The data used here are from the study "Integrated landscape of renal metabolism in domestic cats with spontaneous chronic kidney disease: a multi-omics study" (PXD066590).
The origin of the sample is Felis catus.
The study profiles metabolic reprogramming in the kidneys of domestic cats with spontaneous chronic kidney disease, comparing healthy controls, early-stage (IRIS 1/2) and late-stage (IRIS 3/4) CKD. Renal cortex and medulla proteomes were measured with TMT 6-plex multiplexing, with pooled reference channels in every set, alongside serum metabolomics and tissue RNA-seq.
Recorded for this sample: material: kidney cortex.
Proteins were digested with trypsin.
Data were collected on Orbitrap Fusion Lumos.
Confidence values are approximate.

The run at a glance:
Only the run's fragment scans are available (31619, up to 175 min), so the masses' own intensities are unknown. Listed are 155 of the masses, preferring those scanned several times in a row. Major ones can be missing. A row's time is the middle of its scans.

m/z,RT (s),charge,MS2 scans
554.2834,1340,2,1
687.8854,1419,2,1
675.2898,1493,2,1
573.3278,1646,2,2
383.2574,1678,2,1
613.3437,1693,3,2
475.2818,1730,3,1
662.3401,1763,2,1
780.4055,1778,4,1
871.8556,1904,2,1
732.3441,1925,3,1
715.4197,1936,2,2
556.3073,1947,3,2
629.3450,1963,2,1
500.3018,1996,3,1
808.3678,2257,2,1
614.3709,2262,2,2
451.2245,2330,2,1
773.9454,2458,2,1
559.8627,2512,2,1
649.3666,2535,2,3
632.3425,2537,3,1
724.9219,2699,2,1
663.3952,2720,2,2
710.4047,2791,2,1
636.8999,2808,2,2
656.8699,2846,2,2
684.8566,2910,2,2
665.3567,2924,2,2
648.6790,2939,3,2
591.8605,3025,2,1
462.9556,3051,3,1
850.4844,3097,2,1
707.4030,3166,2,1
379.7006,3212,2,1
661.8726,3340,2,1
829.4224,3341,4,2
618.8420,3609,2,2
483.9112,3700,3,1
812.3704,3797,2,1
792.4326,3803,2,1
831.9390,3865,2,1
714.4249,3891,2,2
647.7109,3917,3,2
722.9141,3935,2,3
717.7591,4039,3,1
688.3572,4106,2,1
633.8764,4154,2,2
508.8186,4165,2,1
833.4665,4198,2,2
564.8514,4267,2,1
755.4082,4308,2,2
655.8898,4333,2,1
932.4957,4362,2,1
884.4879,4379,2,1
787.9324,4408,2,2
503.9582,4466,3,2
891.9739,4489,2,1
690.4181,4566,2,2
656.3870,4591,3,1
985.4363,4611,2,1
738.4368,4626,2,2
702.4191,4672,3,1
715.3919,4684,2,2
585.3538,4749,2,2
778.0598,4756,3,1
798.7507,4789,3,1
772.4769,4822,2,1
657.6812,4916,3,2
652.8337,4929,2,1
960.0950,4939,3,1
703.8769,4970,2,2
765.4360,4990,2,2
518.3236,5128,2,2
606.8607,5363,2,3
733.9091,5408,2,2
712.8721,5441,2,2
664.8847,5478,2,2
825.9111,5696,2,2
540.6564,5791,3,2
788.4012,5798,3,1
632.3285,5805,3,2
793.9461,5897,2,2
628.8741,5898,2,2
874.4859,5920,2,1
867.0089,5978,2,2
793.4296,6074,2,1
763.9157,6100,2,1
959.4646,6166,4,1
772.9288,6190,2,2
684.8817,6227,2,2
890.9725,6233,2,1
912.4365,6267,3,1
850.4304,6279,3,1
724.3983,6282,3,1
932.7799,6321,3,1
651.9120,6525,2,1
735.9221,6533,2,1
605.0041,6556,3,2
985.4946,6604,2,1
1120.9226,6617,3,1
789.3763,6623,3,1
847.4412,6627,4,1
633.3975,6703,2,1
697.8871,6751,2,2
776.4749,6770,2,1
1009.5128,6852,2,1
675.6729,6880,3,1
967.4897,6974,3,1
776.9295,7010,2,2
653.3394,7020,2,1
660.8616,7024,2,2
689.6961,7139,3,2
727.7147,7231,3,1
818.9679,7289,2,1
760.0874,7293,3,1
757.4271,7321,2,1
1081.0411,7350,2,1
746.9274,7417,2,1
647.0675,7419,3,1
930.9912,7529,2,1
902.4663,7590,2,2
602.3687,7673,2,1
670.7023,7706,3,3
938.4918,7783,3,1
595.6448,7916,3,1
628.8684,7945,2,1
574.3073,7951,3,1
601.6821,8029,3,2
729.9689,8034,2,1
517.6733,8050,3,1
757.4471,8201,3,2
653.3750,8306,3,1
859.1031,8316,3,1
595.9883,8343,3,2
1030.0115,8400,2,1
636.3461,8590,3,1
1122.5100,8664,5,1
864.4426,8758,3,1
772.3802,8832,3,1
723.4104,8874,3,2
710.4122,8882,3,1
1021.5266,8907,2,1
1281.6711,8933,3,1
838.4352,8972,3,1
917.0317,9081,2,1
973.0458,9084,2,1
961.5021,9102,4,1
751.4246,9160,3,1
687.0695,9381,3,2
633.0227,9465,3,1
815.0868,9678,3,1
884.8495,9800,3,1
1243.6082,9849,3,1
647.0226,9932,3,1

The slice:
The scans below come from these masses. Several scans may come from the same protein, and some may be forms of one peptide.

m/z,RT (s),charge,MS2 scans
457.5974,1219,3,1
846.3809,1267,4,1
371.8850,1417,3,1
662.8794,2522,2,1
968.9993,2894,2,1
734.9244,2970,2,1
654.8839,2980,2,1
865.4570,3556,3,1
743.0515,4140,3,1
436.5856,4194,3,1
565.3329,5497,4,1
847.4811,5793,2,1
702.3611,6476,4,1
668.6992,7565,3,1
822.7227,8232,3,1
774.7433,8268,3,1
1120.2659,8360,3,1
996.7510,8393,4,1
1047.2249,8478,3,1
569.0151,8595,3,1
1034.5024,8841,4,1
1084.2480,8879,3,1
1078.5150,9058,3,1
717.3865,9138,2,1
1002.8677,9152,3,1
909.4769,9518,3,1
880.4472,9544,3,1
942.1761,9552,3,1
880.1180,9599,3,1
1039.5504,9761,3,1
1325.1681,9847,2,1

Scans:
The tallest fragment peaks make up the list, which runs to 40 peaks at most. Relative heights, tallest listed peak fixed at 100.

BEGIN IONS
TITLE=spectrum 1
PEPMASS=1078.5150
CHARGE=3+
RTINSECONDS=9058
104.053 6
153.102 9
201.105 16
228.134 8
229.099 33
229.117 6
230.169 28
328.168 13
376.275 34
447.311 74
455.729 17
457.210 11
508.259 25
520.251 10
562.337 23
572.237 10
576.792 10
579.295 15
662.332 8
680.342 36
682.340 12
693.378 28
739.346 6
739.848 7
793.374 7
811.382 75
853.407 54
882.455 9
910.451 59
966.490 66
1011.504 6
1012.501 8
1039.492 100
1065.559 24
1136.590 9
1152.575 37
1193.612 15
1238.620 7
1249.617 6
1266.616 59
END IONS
Plausible peptides: unidentified
Several fragments fit a peptide of similar m/z: (+229.16)-YDATMVEINPMVEDSDGAVLC(+57.02)MDAK(+229.16) (3+, m/z 1078.18): y1 376.275, y2 447.311, b2 508.259, y3 562.337, b3 579.295, b4 680.342, y4 693.378, b5 811.382, y5 853.407, b6 910.451, y6 966.490, b7 1039.492, y7 1065.559, b8 1152.575, b9 1266.616

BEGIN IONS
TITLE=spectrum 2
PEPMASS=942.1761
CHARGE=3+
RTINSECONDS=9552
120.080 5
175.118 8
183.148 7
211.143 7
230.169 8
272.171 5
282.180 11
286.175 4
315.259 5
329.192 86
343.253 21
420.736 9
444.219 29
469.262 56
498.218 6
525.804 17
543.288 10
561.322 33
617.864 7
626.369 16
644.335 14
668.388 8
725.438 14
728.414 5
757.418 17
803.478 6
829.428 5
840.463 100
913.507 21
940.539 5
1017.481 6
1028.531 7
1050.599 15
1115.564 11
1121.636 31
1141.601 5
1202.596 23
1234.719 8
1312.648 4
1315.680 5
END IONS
Plausible peptides:
  (+229.16)-IPADVDPLAITSSLSSDGVLTVN(+0.98)GPR, firm, 99%
Assignments:
m/z 175.118: y1
m/z 183.148: internal PL-CO
m/z 211.143: internal PL
m/z 230.169: intact tag
m/z 272.171: y2
m/z 282.180: internal PLA
m/z 286.175: internal AIT
m/z 315.259: a1
m/z 329.192: y3
m/z 343.253: b1
m/z 444.219: y4
m/z 498.218: internal PADVD
m/z 543.288: y5
m/z 626.369: b4
m/z 644.335: y6
m/z 725.438: b5
m/z 757.418: y7
m/z 840.463: b6
m/z 913.507: y9
m/z 1028.531: y10
m/z 1050.599: b8
m/z 1115.564: y11
m/z 1121.636: b9
m/z 1202.596: y12
m/z 1234.719: b10
m/z 1315.680: y13

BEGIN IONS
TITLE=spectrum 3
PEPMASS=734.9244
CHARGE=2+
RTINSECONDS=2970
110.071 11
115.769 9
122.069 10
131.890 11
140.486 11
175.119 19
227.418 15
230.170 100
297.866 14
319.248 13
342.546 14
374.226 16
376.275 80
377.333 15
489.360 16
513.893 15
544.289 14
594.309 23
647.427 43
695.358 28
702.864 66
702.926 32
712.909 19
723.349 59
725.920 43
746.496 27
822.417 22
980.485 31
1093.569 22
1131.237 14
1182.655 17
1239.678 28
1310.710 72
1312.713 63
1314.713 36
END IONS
Plausible peptides:
  (+229.16)-GSGYEVGTIK(+229.16), firm, 99%
Assignments:
m/z 230.170: intact tag
m/z 374.226: b2
m/z 376.275: y1
m/z 489.360: y2
m/z 594.309: b4
m/z 647.427: y4
m/z 695.358: a5
m/z 723.349: b5
m/z 725.920: precursor-H2O 2+
m/z 746.496: y5
m/z 822.417: b6
m/z 980.485: b8
m/z 1093.569: b9
m/z 1182.655: y9

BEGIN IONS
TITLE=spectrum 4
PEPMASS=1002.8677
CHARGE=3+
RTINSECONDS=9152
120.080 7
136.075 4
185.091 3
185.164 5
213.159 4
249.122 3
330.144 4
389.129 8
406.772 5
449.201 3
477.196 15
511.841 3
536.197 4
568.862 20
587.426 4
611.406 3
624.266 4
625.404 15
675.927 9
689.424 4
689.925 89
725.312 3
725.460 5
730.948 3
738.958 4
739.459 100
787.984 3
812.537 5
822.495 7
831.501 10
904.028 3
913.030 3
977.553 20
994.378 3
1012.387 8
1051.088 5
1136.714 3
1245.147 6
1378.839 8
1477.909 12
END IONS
Plausible peptides:
  (+229.16)-K(+229.16)GPAPLNLEVPSYEFTGDDMVIVG, firm, 99%
Assignments:
m/z 120.080: imm. F
m/z 136.075: imm. Y
m/z 185.091: internal PS
m/z 185.164: internal VI-CO
m/z 213.159: internal VI
m/z 249.122: internal FT
m/z 389.129: internal TGDD
m/z 406.772: b4 2+
m/z 477.196: internal PSYE
m/z 511.841: b6 2+
m/z 568.862: b7 2+
m/z 587.426: b1
m/z 624.266: internal PSYEF
m/z 625.404: b8 2+
m/z 689.925: b9 2+
m/z 725.312: internal PSYEFT
m/z 730.948: b10-NH3 2+
m/z 739.459: b10 2+
m/z 787.984: b11 2+
m/z 812.537: b4
m/z 822.495: b12-H2O 2+
m/z 831.501: b12 2+
m/z 904.028: b13-H2O 2+
m/z 913.030: b13 2+
m/z 977.553: b14 2+
m/z 1051.088: b15 2+
m/z 1136.714: b7
m/z 1245.147: b19 2+
m/z 1378.839: b9
m/z 1477.909: b10

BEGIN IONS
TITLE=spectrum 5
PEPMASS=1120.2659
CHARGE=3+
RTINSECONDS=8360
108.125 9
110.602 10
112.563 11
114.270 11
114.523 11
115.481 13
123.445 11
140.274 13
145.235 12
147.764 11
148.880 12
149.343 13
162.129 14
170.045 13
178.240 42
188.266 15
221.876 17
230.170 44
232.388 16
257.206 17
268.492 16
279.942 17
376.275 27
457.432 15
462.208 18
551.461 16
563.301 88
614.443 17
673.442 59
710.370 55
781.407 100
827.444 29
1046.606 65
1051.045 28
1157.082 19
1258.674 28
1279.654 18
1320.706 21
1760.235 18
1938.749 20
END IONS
Plausible peptides:
  (+229.16)-AFDFAPPEAVPEQK(+229.16)DPDPEFPTVK(+229.16), good, 90%
Assignments:
m/z 230.170: intact tag
m/z 376.275: y1
m/z 563.301: b3
m/z 673.442: y4
m/z 710.370: b4
m/z 781.407: b5
m/z 827.444: internal PEQK(+229.16)D
m/z 1046.606: y7
m/z 1051.045: b15 2+
m/z 1157.082: b17 2+
m/z 1258.674: y9

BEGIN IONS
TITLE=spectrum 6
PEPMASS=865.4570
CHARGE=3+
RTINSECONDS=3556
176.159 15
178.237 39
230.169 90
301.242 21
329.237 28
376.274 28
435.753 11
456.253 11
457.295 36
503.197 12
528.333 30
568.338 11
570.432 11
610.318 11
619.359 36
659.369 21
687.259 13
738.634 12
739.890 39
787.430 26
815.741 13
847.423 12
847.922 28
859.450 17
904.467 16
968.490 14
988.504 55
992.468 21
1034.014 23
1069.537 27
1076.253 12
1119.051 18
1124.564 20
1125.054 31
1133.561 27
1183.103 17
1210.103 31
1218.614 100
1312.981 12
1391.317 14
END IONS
Plausible peptides:
  (+229.16)-VQAMQISEK(+229.16)EEEDNEK(+229.16), firm, 99%
Assignments:
m/z 230.169: intact tag
m/z 301.242: a1
m/z 329.237: b1
m/z 376.274: y1
m/z 457.295: b2
m/z 528.333: b3
m/z 619.359: y3
m/z 659.369: b4
m/z 739.890: y8 2+
m/z 787.430: b5
m/z 847.922: y10 2+
m/z 859.450: precursor-H2O 3+
m/z 904.467: y11 2+
m/z 968.490: y12 2+
m/z 988.504: b13 2+
m/z 992.468: y6
m/z 1034.014: y13 2+
m/z 1069.537: y14 2+
m/z 1124.564: y15-H2O 2+
m/z 1125.054: y15-NH3 2+
m/z 1133.561: y15 2+

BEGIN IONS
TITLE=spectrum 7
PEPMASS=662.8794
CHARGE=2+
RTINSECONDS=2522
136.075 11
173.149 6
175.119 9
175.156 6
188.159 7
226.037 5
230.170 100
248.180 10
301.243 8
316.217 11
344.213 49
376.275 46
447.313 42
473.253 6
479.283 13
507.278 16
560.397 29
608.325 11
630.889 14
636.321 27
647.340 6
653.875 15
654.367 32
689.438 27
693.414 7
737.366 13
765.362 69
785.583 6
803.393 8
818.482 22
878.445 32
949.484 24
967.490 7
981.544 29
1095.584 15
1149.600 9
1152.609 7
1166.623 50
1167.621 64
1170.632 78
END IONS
Plausible peptides:
  (+229.16)-NYEEIAK(+229.16), firm, 99%
Assignments:
m/z 136.075: imm. Y
m/z 230.170: intact tag
m/z 316.217: a1
m/z 344.213: b1
m/z 376.275: y1
m/z 447.313: y2
m/z 479.283: a2
m/z 507.278: b2
m/z 560.397: y3
m/z 608.325: a3
m/z 636.321: b3
m/z 653.875: precursor-H2O 2+
m/z 654.367: precursor-NH3 2+
m/z 689.438: y4
m/z 737.366: a4
m/z 765.362: b4
m/z 818.482: y5
m/z 878.445: b5
m/z 949.484: b6
m/z 981.544: y6

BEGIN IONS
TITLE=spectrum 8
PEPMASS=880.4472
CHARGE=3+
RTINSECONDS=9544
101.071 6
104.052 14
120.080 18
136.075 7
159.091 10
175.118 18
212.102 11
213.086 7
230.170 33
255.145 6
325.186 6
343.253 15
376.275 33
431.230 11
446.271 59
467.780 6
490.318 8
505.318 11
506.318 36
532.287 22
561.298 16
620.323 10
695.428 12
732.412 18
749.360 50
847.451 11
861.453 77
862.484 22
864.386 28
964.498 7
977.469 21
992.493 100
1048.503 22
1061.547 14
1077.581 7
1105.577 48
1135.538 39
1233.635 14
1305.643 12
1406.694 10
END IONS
Plausible peptides:
  (+229.16)-IYPEEMIQTGISAIDGMN(+0.98)SIAR, firm, 99%
Assignments:
m/z 101.071: imm. Q
m/z 104.052: imm. M
m/z 136.075: imm. Y
m/z 175.118: y1
m/z 230.170: intact tag
m/z 343.253: b1
m/z 446.271: y4
m/z 506.318: b2
m/z 561.298: y5
m/z 732.412: b4
m/z 749.360: y7
m/z 861.453: b5
m/z 864.386: y8
m/z 964.498: a6
m/z 977.469: y9
m/z 992.493: b6
m/z 1048.503: y10
m/z 1077.581: a7
m/z 1105.577: b7
m/z 1135.538: y11
m/z 1233.635: b8
m/z 1305.643: y13
m/z 1406.694: y14

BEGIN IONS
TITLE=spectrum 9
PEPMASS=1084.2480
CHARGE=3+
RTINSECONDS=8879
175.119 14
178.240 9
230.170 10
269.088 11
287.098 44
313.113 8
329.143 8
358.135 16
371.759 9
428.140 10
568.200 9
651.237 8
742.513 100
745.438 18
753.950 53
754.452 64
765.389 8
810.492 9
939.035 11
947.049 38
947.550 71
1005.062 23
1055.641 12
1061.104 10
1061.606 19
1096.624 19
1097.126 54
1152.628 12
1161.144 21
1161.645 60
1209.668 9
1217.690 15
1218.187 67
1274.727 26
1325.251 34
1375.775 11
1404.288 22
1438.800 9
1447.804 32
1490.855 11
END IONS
Plausible peptides:
  DGNASGTTLLEALDC(+57.02)ILPPTRPTDK(+229.16)PLR, good, 90%
Assignments:
m/z 175.119: y1
m/z 230.170: intact tag
m/z 269.088: b3-H2O
m/z 287.098: b3
m/z 358.135: b4
m/z 371.759: y4 2+
m/z 428.140: b5-NH3
m/z 742.513: y4
m/z 745.438: y11-NH3 2+
m/z 753.950: y11 2+
m/z 754.452: y11 2+ 13C
m/z 810.492: y12 2+
m/z 947.049: y14 2+
m/z 947.550: y14 2+ 13C
m/z 1055.641: y7
m/z 1061.104: y16 2+
m/z 1061.606: y16 2+ 13C
m/z 1096.624: y17 2+
m/z 1152.628: y18-NH3 2+
m/z 1161.144: y18 2+
m/z 1217.690: y19 2+
m/z 1438.800: y24-NH3 2+

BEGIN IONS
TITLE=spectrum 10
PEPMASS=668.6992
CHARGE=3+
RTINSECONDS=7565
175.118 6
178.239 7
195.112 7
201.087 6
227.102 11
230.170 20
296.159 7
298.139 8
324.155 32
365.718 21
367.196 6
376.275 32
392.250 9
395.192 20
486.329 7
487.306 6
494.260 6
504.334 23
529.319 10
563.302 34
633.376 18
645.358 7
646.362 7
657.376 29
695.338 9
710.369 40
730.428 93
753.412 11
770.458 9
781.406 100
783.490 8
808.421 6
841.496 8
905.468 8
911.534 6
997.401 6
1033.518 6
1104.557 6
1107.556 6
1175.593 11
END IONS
Compared with scan 5, the neutral mass is about 1354.70 Da lighter. The peaks in common include scan 5's b3, b4, b5 and y1.
Plausible peptides:
  (+229.16)-AFDFAPPEAVPEQK(+229.16), firm, 99%
Assignments:
m/z 195.112: internal PP
m/z 201.087: internal EA
m/z 227.102: internal PE
m/z 230.170: intact tag
m/z 298.139: internal PEA
m/z 324.155: internal PPE
m/z 365.718: y4 2+
m/z 376.275: y1
m/z 395.192: internal APPE
m/z 487.306: y2-NH3
m/z 494.260: internal PPEAV
m/z 504.334: y2
m/z 563.302: b3
m/z 633.376: y3
m/z 710.369: b4
m/z 730.428: y4
m/z 753.412: a5
m/z 781.406: b5
m/z 1104.557: b8
m/z 1175.593: b9

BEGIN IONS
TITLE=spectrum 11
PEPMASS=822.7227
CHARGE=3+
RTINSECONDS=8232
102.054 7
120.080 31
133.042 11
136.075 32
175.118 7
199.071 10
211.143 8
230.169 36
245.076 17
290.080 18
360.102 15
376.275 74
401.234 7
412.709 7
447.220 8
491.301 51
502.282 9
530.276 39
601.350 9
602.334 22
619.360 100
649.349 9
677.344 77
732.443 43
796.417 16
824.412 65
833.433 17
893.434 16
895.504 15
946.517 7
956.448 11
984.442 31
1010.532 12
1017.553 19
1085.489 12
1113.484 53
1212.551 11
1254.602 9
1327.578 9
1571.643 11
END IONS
Plausible peptides:
  (+229.16)-GNEFFC(+57.02)EVDEDYIQDK(+229.16), firm, 99%
Assignments:
m/z 102.054: imm. E
m/z 120.080: imm. F
m/z 133.042: imm. C(cam)
m/z 136.075: imm. Y
m/z 230.169: intact tag
m/z 245.076: internal DE
m/z 290.080: internal C(+57.02)E
m/z 360.102: internal DED
m/z 376.275: y1
m/z 401.234: b2
m/z 491.301: y2
m/z 502.282: a3
m/z 530.276: b3
m/z 601.350: y3-H2O
m/z 602.334: y3-NH3
m/z 619.360: y3
m/z 649.349: a4
m/z 677.344: b4
m/z 732.443: y4
m/z 796.417: a5
m/z 824.412: b5
m/z 895.504: y5
m/z 956.448: a6
m/z 984.442: b6
m/z 1010.532: y6
m/z 1085.489: a7
m/z 1113.484: b7
m/z 1212.551: b8
m/z 1254.602: y8
m/z 1327.578: b9
m/z 1571.643: b11

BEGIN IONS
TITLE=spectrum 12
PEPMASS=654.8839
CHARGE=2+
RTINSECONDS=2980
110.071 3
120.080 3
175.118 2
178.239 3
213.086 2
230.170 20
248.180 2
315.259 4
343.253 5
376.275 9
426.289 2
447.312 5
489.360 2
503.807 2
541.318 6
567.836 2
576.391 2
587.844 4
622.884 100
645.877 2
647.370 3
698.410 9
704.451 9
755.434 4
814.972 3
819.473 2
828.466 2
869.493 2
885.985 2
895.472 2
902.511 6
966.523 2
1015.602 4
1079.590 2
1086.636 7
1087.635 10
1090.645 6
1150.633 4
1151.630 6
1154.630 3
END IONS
Plausible peptides:
  (+229.16)-LM(+15.99)DQSLK(+229.16), good, 90%
Assignments:
m/z 230.170: intact tag
m/z 315.259: a1
m/z 343.253: b1
m/z 376.275: y1
m/z 426.289: b2-CH4SO
m/z 489.360: y2
m/z 541.318: b3-CH4SO
m/z 576.391: y3
m/z 622.884: precursor-CH4SO 2+
m/z 645.877: precursor-H2O 2+
m/z 704.451: y4
m/z 819.473: y5
m/z 869.493: b6-CH4SO
m/z 902.511: y6-CH4SO
m/z 966.523: y6

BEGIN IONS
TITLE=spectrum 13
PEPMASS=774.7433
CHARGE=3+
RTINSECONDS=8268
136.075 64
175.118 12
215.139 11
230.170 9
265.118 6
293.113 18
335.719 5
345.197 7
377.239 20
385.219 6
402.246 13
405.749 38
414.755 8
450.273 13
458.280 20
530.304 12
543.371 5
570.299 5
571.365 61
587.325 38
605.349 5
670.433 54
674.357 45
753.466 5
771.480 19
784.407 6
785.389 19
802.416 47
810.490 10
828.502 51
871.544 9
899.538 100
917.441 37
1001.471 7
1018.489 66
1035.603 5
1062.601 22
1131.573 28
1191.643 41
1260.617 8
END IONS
Plausible peptides:
  (+229.16)-DLLVTGAYEITDQSGGAGGLR, firm, 99%
Assignments:
m/z 136.075: imm. Y
m/z 175.118: y1
m/z 215.139: internal IT
m/z 230.170: intact tag
m/z 265.118: internal YE-CO
m/z 293.113: internal YE
m/z 345.197: b1
m/z 385.219: y4-NH3
m/z 402.246: y4
m/z 458.280: b2
m/z 530.304: y6
m/z 543.371: a3
m/z 570.299: y7-NH3
m/z 571.365: b3
m/z 587.325: y7
m/z 670.433: b4
m/z 674.357: y8
m/z 753.466: b5-H2O
m/z 771.480: b5
m/z 784.407: y9-H2O
m/z 785.389: y9-NH3
m/z 802.416: y9
m/z 810.490: b6-H2O
m/z 828.502: b6
m/z 871.544: a7
m/z 899.538: b7
m/z 917.441: y10
m/z 1001.471: y11-NH3
m/z 1018.489: y11
m/z 1062.601: b8
m/z 1131.573: y12
m/z 1191.643: b9
m/z 1260.617: y13

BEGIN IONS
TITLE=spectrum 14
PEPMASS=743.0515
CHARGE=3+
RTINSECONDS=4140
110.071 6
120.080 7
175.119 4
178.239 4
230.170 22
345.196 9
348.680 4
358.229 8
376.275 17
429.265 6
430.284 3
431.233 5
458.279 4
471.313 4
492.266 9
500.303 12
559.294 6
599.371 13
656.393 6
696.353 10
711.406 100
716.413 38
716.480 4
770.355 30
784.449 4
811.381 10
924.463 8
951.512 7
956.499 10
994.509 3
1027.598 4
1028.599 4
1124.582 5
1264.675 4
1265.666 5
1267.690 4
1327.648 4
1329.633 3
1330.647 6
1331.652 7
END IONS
Plausible peptides:
  (+229.16)-QAAVGQGDFSLLDHQGQAR, firm, 99%
Assignments:
m/z 110.071: imm. H
m/z 120.080: imm. F
m/z 175.119: y1
m/z 230.170: intact tag
m/z 348.680: y6 2+
m/z 358.229: b1
m/z 429.265: b2
m/z 431.233: y4
m/z 500.303: b3
m/z 559.294: y5
m/z 599.371: b4
m/z 656.393: b5
m/z 696.353: y6
m/z 784.449: b6
m/z 811.381: y7
m/z 924.463: y8
m/z 956.499: b8
m/z 1124.582: y10

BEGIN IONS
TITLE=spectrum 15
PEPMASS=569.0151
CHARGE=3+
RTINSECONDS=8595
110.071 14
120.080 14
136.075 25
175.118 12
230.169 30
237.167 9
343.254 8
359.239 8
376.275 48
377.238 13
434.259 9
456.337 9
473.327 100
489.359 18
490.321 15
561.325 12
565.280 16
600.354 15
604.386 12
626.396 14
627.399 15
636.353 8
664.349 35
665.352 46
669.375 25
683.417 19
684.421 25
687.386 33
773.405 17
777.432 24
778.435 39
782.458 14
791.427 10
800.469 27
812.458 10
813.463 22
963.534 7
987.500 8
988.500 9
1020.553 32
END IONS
Plausible peptides:
  (+229.16)-DALASIYGVIPK(+229.16), firm, 99%
Assignments:
m/z 136.075: imm. Y
m/z 230.169: intact tag
m/z 237.167: y2 2+
m/z 376.275: y1
m/z 473.327: y2
m/z 600.354: b4
m/z 669.375: b5-H2O
m/z 687.386: b5
m/z 782.458: b6-H2O
m/z 800.469: b6
m/z 963.534: b7
m/z 1020.553: b8

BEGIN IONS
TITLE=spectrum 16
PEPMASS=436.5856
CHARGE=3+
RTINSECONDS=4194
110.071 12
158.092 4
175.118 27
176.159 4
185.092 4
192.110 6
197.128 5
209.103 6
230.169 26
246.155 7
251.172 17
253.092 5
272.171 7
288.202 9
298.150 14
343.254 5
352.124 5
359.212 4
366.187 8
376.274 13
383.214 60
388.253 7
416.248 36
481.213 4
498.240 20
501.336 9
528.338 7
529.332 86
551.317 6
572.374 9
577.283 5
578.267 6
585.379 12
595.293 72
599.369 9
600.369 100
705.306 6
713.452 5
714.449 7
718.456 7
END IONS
Plausible peptides:
  (+229.16)-WLAIPDHAR, firm, 99%
Assignments:
m/z 110.071: imm. H
m/z 158.092: y1-NH3
m/z 175.118: y1
m/z 192.110: y3 2+
m/z 209.103: internal HA
m/z 230.169: intact tag
m/z 246.155: y2
m/z 253.092: internal DH
m/z 298.150: y5 2+
m/z 366.187: y3-NH3
m/z 383.214: y3
m/z 388.253: a1
m/z 416.248: b1
m/z 481.213: y4-NH3
m/z 498.240: y4
m/z 501.336: a2
m/z 529.332: b2
m/z 572.374: a3
m/z 577.283: y5-H2O
m/z 578.267: y5-NH3
m/z 595.293: y5
m/z 600.369: b3
m/z 713.452: b4

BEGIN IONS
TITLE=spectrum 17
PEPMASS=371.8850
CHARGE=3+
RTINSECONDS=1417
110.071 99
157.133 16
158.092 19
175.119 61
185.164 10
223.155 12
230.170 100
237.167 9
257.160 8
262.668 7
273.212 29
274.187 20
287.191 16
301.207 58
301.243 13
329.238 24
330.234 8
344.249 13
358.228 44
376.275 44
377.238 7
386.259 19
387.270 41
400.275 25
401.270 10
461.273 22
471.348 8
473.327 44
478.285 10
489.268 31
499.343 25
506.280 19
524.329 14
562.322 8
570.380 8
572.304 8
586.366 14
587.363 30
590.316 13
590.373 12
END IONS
Plausible peptides:
  (+229.16)-AGMTHIVR, firm, 99%
Assignments:
m/z 110.071: imm. H
m/z 158.092: y1-NH3
m/z 175.119: y1
m/z 230.170: intact tag
m/z 257.160: y2-NH3
m/z 262.668: y4 2+
m/z 273.212: a1
m/z 274.187: y2
m/z 301.207: b1
m/z 330.234: a2
m/z 358.228: b2
m/z 387.270: y3
m/z 461.273: a3
m/z 489.268: b3
m/z 524.329: y4
m/z 562.322: a4
m/z 572.304: b4-H2O
m/z 590.316: b4

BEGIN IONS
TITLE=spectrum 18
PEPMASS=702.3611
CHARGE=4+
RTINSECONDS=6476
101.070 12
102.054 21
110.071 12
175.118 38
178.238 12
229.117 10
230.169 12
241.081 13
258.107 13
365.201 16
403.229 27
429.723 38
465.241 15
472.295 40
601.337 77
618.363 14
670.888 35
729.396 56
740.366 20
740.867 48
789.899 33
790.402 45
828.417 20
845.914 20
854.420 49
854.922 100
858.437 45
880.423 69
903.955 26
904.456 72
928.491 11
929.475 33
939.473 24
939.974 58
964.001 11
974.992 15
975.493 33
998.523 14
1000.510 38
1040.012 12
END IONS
Plausible peptides:
  (+229.16)-EIEQEAAVEVSQLRDPQHDLDR, firm, 99%
Assignments:
m/z 101.070: imm. Q
m/z 102.054: imm. E
m/z 110.071: imm. H
m/z 175.118: y1
m/z 229.117: internal VE
m/z 230.169: intact tag
m/z 258.107: internal EQ
m/z 403.229: y3
m/z 472.295: b2
m/z 601.337: b3
m/z 729.396: b4
m/z 740.366: y12 2+
m/z 789.899: y13 2+
m/z 790.402: y13 2+ 13C
m/z 845.914: y14-NH3 2+
m/z 854.420: y14 2+
m/z 858.437: b5
m/z 880.423: y7
m/z 903.955: y15 2+
m/z 929.475: b6
m/z 939.473: y16 2+
m/z 964.001: b15 2+
m/z 974.992: y17 2+
m/z 975.493: y17 2+ 13C
m/z 1000.510: b7

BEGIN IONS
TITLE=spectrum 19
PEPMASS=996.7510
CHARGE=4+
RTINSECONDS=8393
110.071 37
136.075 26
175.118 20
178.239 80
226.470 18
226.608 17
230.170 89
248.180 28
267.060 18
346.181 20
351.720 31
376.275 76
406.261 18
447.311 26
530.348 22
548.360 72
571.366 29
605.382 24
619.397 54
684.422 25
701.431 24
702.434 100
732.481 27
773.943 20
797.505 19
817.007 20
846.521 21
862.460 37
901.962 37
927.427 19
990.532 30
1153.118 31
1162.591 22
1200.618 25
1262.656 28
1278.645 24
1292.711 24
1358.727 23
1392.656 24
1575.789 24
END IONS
Plausible peptides:
  (+229.16)-ILDSVEDNYIVLNK(+229.16)DDNEEC(+57.02)GDIC(+57.02)PGTAK(+229.16), good, 90%
Assignments:
m/z 136.075: imm. Y
m/z 230.170: intact tag
m/z 351.720: y5 2+
m/z 376.275: y1
m/z 447.311: y2
m/z 530.348: y3-H2O
m/z 548.360: y3
m/z 571.366: b3
m/z 605.382: y4
m/z 684.422: y5-H2O
m/z 702.434: y5
m/z 862.460: y6
m/z 1153.118: b16 2+
m/z 1278.645: b9

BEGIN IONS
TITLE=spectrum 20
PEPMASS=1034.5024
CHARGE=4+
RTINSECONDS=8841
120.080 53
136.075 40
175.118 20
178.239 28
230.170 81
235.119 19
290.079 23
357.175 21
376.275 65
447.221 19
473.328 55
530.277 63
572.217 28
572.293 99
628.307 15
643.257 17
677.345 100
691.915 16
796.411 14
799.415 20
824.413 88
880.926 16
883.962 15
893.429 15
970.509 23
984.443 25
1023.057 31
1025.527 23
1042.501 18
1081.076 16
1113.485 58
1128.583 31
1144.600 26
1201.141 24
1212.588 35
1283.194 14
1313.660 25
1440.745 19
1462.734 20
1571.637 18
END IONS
Compared with scan 11, the neutral mass is about 1668.83 Da heavier. Shared peaks include that scan's b3, b4, b5, b6, b7 and b11.
Plausible peptides:
  (+229.16)-GNEFFC(+57.02)EVDEDYIQDK(+229.16)FNLTGLNEQVPHYR, firm, 99%
Assignments:
m/z 120.080: imm. F
m/z 136.075: imm. Y
m/z 175.118: y1
m/z 230.170: intact tag
m/z 235.119: internal PH
m/z 290.079: internal C(+57.02)E
m/z 357.175: internal IQD
m/z 530.277: b3
m/z 572.293: y4
m/z 677.345: b4
m/z 799.415: y6
m/z 824.413: b5
m/z 984.443: b6
m/z 1023.057: y15 2+
m/z 1042.501: y8
m/z 1113.485: b7
m/z 1144.600: y17 2+
m/z 1201.141: y18 2+
m/z 1313.660: y11
m/z 1571.637: b11

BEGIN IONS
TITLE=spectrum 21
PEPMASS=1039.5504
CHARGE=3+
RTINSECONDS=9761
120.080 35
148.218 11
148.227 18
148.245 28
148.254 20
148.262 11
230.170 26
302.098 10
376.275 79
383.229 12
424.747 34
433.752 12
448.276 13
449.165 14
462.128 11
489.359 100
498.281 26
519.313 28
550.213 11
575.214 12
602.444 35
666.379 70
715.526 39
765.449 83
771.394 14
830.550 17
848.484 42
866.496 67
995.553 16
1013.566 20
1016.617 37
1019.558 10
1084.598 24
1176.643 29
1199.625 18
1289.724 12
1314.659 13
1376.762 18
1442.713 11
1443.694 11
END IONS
Plausible peptides:
  (+229.16)-AFAFVTFADDQVAQSLC(+57.02)GEDLIIK(+229.16), firm, 99%
Assignments:
m/z 120.080: imm. F
m/z 230.170: intact tag
m/z 302.098: internal ADD
m/z 376.275: y1
m/z 448.276: b2
m/z 449.165: internal FADD
m/z 462.128: internal C(+57.02)GED
m/z 489.359: y2
m/z 519.313: b3
m/z 602.444: y3
m/z 666.379: b4
m/z 715.526: y4
m/z 765.449: b5
m/z 830.550: y5
m/z 848.484: b6-H2O
m/z 866.496: b6
m/z 995.553: b7-H2O
m/z 1013.566: b7
m/z 1016.617: y7
m/z 1084.598: b8
m/z 1176.643: y8
m/z 1199.625: b9
m/z 1289.724: y9
m/z 1314.659: b10
m/z 1376.762: y10
m/z 1442.713: b11

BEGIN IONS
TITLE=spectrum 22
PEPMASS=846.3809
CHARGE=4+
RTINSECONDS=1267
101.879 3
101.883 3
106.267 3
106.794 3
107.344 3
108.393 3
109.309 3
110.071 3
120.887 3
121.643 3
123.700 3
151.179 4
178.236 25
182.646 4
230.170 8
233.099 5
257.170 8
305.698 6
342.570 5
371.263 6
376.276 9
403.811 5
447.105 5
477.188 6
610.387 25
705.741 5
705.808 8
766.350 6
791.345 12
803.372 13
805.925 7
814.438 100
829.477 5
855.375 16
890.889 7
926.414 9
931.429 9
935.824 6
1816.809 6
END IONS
Plausible peptides:
  (+229.16)-TDNAGDQHGGGGGGGGGAGAAGGGGGENYDDPHK(+229.16), good, 90%
Assignments:
m/z 110.071: imm. H
m/z 230.170: intact tag
m/z 257.170: y2 2+
m/z 305.698: y3 2+
m/z 376.276: y1
m/z 610.387: y3
m/z 705.808: b14 2+
m/z 766.350: y13 2+
m/z 791.345: b17 2+
m/z 803.372: b6
m/z 855.375: b19 2+
m/z 890.889: b20 2+
m/z 926.414: b21 2+
m/z 931.429: b7

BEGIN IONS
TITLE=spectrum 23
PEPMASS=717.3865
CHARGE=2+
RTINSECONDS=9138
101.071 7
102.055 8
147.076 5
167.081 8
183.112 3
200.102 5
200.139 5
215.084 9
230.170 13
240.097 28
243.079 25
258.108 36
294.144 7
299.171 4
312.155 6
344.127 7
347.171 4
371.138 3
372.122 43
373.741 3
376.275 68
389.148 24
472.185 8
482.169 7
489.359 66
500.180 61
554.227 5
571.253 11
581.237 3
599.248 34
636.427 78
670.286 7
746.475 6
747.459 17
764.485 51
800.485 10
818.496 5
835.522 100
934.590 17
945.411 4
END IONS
Plausible peptides: no confident match

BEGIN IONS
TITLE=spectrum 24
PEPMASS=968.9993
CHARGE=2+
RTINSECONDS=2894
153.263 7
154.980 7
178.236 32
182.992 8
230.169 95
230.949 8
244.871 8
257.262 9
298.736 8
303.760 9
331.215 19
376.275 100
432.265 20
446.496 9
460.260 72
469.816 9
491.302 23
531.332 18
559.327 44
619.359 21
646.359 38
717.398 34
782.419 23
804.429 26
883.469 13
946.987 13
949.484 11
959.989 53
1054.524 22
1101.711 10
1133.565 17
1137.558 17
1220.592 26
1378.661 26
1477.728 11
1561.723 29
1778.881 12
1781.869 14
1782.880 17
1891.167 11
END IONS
Plausible peptides:
  (+229.16)-TEVSASYSTYQDK(+229.16), firm, 99%
Assignments:
m/z 230.169: intact tag
m/z 331.215: b1
m/z 376.275: y1
m/z 432.265: a2
m/z 460.260: b2
m/z 491.302: y2
m/z 531.332: a3
m/z 559.327: b3
m/z 619.359: y3
m/z 646.359: b4
m/z 717.398: b5
m/z 782.419: y4
m/z 804.429: b6
m/z 883.469: y5
m/z 949.484: b7-H2O
m/z 959.989: precursor-H2O 2+
m/z 1054.524: b8
m/z 1133.565: y7
m/z 1137.558: b9-H2O
m/z 1220.592: y8
m/z 1378.661: y10
m/z 1477.728: y11
m/z 1561.723: b12

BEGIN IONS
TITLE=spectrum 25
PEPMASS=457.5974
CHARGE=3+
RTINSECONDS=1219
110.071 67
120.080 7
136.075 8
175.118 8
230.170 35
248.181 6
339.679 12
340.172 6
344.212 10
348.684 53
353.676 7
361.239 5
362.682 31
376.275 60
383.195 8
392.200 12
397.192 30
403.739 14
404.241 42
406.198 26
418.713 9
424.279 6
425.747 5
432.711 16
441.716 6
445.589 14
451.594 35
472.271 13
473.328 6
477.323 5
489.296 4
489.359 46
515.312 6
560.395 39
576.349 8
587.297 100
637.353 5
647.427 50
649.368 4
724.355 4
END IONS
Plausible peptides:
  (+229.16)-NQDHSALK(+229.16), firm, 99%
Assignments:
m/z 110.071: imm. H
m/z 230.170: intact tag
m/z 344.212: b1
m/z 353.676: b4-H2O 2+
m/z 362.682: b4 2+
m/z 376.275: y1
m/z 397.192: b5-H2O 2+
m/z 406.198: b5 2+
m/z 432.711: b6-H2O 2+
m/z 441.716: b6 2+
m/z 451.594: precursor-H2O 3+
m/z 472.271: b2
m/z 489.359: y2
m/z 560.395: y3
m/z 587.297: b3
m/z 647.427: y4
m/z 724.355: b4

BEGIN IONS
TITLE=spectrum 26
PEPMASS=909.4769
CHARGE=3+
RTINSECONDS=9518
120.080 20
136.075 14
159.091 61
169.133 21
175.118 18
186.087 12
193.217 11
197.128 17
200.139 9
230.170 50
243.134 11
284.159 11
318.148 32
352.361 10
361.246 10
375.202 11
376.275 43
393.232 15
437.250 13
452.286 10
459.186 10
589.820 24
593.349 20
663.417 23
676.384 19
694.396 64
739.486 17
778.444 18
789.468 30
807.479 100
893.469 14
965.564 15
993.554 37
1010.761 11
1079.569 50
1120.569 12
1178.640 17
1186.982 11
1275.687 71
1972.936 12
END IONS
Plausible peptides:
  (+229.16)-YSLTLWQGASDPVSVDDLLYVR, firm, 99%
Assignments:
m/z 136.075: imm. Y
m/z 159.091: imm. W
m/z 169.133: internal PV-CO
m/z 175.118: y1
m/z 186.087: internal QG
m/z 197.128: internal PV
m/z 230.170: intact tag
m/z 284.159: internal PVS
m/z 393.232: b1
m/z 437.250: y3
m/z 589.820: y10 2+
m/z 593.349: b3
m/z 663.417: y5
m/z 676.384: b4-H2O
m/z 694.396: b4
m/z 778.444: y6
m/z 789.468: b5-H2O
m/z 807.479: b5
m/z 893.469: y7
m/z 965.564: a6
m/z 993.554: b6
m/z 1079.569: y9
m/z 1178.640: b8
m/z 1275.687: y11

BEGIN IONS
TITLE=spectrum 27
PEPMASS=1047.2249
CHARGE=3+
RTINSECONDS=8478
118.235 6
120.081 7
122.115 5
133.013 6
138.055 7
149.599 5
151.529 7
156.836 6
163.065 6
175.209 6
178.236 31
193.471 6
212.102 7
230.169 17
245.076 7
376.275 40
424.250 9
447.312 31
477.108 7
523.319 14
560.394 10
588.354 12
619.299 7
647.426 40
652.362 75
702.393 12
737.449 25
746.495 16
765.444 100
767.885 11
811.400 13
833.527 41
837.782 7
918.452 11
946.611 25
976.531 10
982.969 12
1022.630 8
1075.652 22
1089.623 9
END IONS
Plausible peptides: unassigned

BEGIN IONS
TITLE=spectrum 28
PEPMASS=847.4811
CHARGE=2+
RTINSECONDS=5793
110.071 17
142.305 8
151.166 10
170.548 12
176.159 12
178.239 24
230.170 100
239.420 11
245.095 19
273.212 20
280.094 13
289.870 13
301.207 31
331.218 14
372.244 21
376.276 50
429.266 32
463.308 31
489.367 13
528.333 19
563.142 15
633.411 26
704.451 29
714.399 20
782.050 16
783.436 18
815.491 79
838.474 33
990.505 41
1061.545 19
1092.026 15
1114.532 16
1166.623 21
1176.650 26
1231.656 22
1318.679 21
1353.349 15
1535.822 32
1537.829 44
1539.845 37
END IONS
Plausible peptides:
  (+229.16)-AAGVGEFEAGISK(+229.16), firm, 99%
Assignments:
m/z 230.170: intact tag
m/z 273.212: a1
m/z 301.207: b1
m/z 372.244: b2
m/z 376.276: y1
m/z 429.266: b3
m/z 463.308: y2
m/z 528.333: b4
m/z 633.411: y4
m/z 704.451: y5
m/z 714.399: b6
m/z 838.474: precursor-H2O 2+
m/z 990.505: b8
m/z 1061.545: b9
m/z 1166.623: y9
m/z 1231.656: b11
m/z 1318.679: b12

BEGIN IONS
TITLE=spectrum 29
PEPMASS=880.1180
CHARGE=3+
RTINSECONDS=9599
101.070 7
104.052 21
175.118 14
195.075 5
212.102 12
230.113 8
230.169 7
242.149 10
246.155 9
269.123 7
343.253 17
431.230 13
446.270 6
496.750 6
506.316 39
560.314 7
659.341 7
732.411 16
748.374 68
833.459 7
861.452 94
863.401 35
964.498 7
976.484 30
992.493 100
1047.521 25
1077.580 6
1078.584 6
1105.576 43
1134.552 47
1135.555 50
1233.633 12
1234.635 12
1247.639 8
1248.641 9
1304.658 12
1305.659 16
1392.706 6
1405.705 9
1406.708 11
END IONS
Against scan 8, this peptide measures about 0.99 Da lighter. The peaks in common include scan 8's b2, b4, b5, b6, b7, b8, y1 and y4. Shifted by that mass: scan 8's y5 to 560.314, y7 to 748.374, y8 to 863.401, y9 to 976.484, y10 to 1047.521.
Plausible peptides:
  (+229.16)-IYPEEMIQTGISAIDGMNSIAR, firm, 99%
Assignments:
m/z 101.070: imm. Q
m/z 104.052: imm. M
m/z 175.118: y1
m/z 212.102: internal QT-H2O
m/z 230.113: internal QT
m/z 230.169: intact tag
m/z 242.149: internal IQ
m/z 246.155: y2
m/z 343.253: b1
m/z 446.270: y4
m/z 506.316: b2
m/z 560.314: y5
m/z 732.411: b4
m/z 748.374: y7
m/z 833.459: a5
m/z 861.452: b5
m/z 863.401: y8
m/z 964.498: a6
m/z 976.484: y9
m/z 992.493: b6
m/z 1047.521: y10
m/z 1077.580: a7
m/z 1078.584: a7 13C
m/z 1105.576: b7
m/z 1134.552: y11
m/z 1135.555: y11 13C
m/z 1233.633: b8
m/z 1234.635: b8 13C
m/z 1247.639: y12
m/z 1248.641: y12 13C
m/z 1304.658: y13
m/z 1305.659: y13 13C
m/z 1405.705: y14
m/z 1406.708: y14 13C

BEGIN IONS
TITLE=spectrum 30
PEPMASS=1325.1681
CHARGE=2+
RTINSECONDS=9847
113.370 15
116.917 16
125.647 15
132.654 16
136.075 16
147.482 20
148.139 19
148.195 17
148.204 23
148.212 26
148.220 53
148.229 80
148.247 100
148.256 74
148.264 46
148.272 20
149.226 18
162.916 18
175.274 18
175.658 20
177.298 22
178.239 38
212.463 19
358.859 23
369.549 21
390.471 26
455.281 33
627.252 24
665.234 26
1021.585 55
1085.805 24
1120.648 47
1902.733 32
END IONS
Against scan 4, the neutral mass is about 357.26 Da lighter. Shifted by that mass: scan 4's b4 to 455.281 (b3 here), b9 to 1021.585 (b8 here), b10 to 1120.648 (b9 here).
Plausible peptides:
  (+229.16)-GPAPLNLEVPSYEFTGDDMVIVG, tentative, 60%
  anything else, tentative, 40%
Assignments:
m/z 136.075: imm. Y
m/z 455.281: b3
m/z 1021.585: b8
m/z 1120.648: b9

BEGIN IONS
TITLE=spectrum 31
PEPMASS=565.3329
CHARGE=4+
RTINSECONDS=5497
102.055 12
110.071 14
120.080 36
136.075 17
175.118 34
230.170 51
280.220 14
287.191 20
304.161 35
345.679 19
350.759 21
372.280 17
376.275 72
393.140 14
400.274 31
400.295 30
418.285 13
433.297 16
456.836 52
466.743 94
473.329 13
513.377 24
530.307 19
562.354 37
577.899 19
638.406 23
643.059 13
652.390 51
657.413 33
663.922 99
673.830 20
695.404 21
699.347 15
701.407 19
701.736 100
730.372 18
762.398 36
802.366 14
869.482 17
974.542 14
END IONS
Plausible peptides:
  (+229.16)-K(+229.16)LVIIEGDLERTEER, firm, 99%
Assignments:
m/z 102.055: imm. E
m/z 175.118: y1
m/z 230.170: intact tag
m/z 304.161: y2
m/z 345.679: y5 2+
m/z 350.759: b2 2+
m/z 400.295: b3 2+
m/z 456.836: b4 2+
m/z 466.743: y7 2+
m/z 513.377: b5 2+
m/z 577.899: b6 2+
m/z 652.390: b13 3+
m/z 663.922: b8 2+
m/z 673.830: y11 2+
m/z 695.404: b14 3+
m/z 730.372: y12 2+
m/z 802.366: y6-NH3

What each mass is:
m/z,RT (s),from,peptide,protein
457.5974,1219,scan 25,(+229.16)-NQDHSALK(+229.16),PGM2
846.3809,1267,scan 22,(+229.16)-TDNAGDQHGGGGGGGGGAGAAGGGGGENYDDPHK(+229.16),HNRNPL
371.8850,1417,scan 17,(+229.16)-AGMTHIVR,RPL3
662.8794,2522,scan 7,(+229.16)-NYEEIAK(+229.16),TMED10
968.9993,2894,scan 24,(+229.16)-TEVSASYSTYQDK(+229.16),Membrane cofactor protein (A0ABI7W837)
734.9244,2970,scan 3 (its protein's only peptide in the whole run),(+229.16)-GSGYEVGTIK(+229.16),OXNAD1 (rests on one peptide)
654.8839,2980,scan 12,(+229.16)-LM(+15.99)DQSLK(+229.16),TPM3
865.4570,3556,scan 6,(+229.16)-VQAMQISEK(+229.16)EEEDNEK(+229.16),CDV3
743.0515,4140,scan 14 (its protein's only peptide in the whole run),(+229.16)-QAAVGQGDFSLLDHQGQAR,SCO2 (rests on one peptide)
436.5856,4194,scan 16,(+229.16)-WLAIPDHAR,ECI1
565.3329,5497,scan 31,(+229.16)-K(+229.16)LVIIEGDLERTEER,TPM3
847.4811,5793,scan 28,(+229.16)-AAGVGEFEAGISK(+229.16),EEF1A1
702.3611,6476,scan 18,(+229.16)-EIEQEAAVEVSQLRDPQHDLDR,UQCRFS1
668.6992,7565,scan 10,(+229.16)-AFDFAPPEAVPEQK(+229.16),PGM2
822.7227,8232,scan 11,(+229.16)-GNEFFC(+57.02)EVDEDYIQDK(+229.16),Casein kinase II subunit beta (A0ABI7ZHL7)
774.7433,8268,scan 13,(+229.16)-DLLVTGAYEITDQSGGAGGLR,TMED10
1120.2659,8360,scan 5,(+229.16)-AFDFAPPEAVPEQK(+229.16)DPDPEFPTVK(+229.16),PGM2
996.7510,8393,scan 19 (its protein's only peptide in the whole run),(+229.16)-ILDSVEDNYIVLNK(+229.16)DDNEEC(+57.02)GDIC(+57.02)PGTAK(+229.16),INSR (rests on one peptide)
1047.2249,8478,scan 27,unknown,-
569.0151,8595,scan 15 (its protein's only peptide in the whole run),(+229.16)-DALASIYGVIPK(+229.16),RNASET2 (rests on one peptide)
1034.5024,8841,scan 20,(+229.16)-GNEFFC(+57.02)EVDEDYIQDK(+229.16)FNLTGLNEQVPHYR,Casein kinase II subunit beta (A0ABI7ZHL7)
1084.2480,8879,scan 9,DGNASGTTLLEALDC(+57.02)ILPPTRPTDK(+229.16)PLR,EEF1A1
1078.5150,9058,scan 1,unknown,-
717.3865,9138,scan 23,unknown,-
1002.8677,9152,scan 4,(+229.16)-K(+229.16)GPAPLNLEVPSYEFTGDDMVIVG,UQCRFS1
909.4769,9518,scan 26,(+229.16)-YSLTLWQGASDPVSVDDLLYVR,FAM151A
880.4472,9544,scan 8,(+229.16)-IYPEEMIQTGISAIDGMN(+0.98)SIAR,PGM1
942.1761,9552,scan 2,(+229.16)-IPADVDPLAITSSLSSDGVLTVN(+0.98)GPR,CRYAB
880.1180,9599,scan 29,(+229.16)-IYPEEMIQTGISAIDGMNSIAR,PGM1
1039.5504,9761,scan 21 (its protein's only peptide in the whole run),(+229.16)-AFAFVTFADDQVAQSLC(+57.02)GEDLIIK(+229.16),TARDBP (rests on one peptide)
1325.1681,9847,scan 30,(+229.16)-GPAPLNLEVPSYEFTGDDMVIVG (uncertain),"UQCRFS1, if the peptide is right"

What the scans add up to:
- Scans 4 and 18: 2 peptides of Cytochrome b-c1 complex subunit Rieske, mitochondrial (UQCRFS1, A0ABI7W692). These scans cover residues 183-204 and 251-274 of its 274 residues. Scan 30 may belong here too.
- Scans 5, 10 and 25: 3 peptides of Phosphoglucomutase 2 (PGM2, A0ABI7YVM4). These scans cover residues 269-292 and 363-370 of its 612 residues.
- Scans 7 and 13: 2 peptides of GOLD domain-containing protein (TMED10, A0ABI7YFN7). These scans cover residues 51-71 and 134-140 of its 219 residues.
- Scans 9 and 28: 2 peptides of Elongation factor 1-alpha 1 (EEF1A1, Q66RN5). These scans cover residues 117-129 and 220-247 of its 462 residues.
- Scans 11 and 20: 2 peptides of Casein kinase II subunit beta (A0ABI7ZHL7). These scans cover residues 38-67 of its 235 residues.
- Scans 12 and 31: 2 peptides of Tropomyosin 3 (TPM3, A0ABI7ZJ59). These scans cover residues 169-183 and 200-206 of its 285 residues.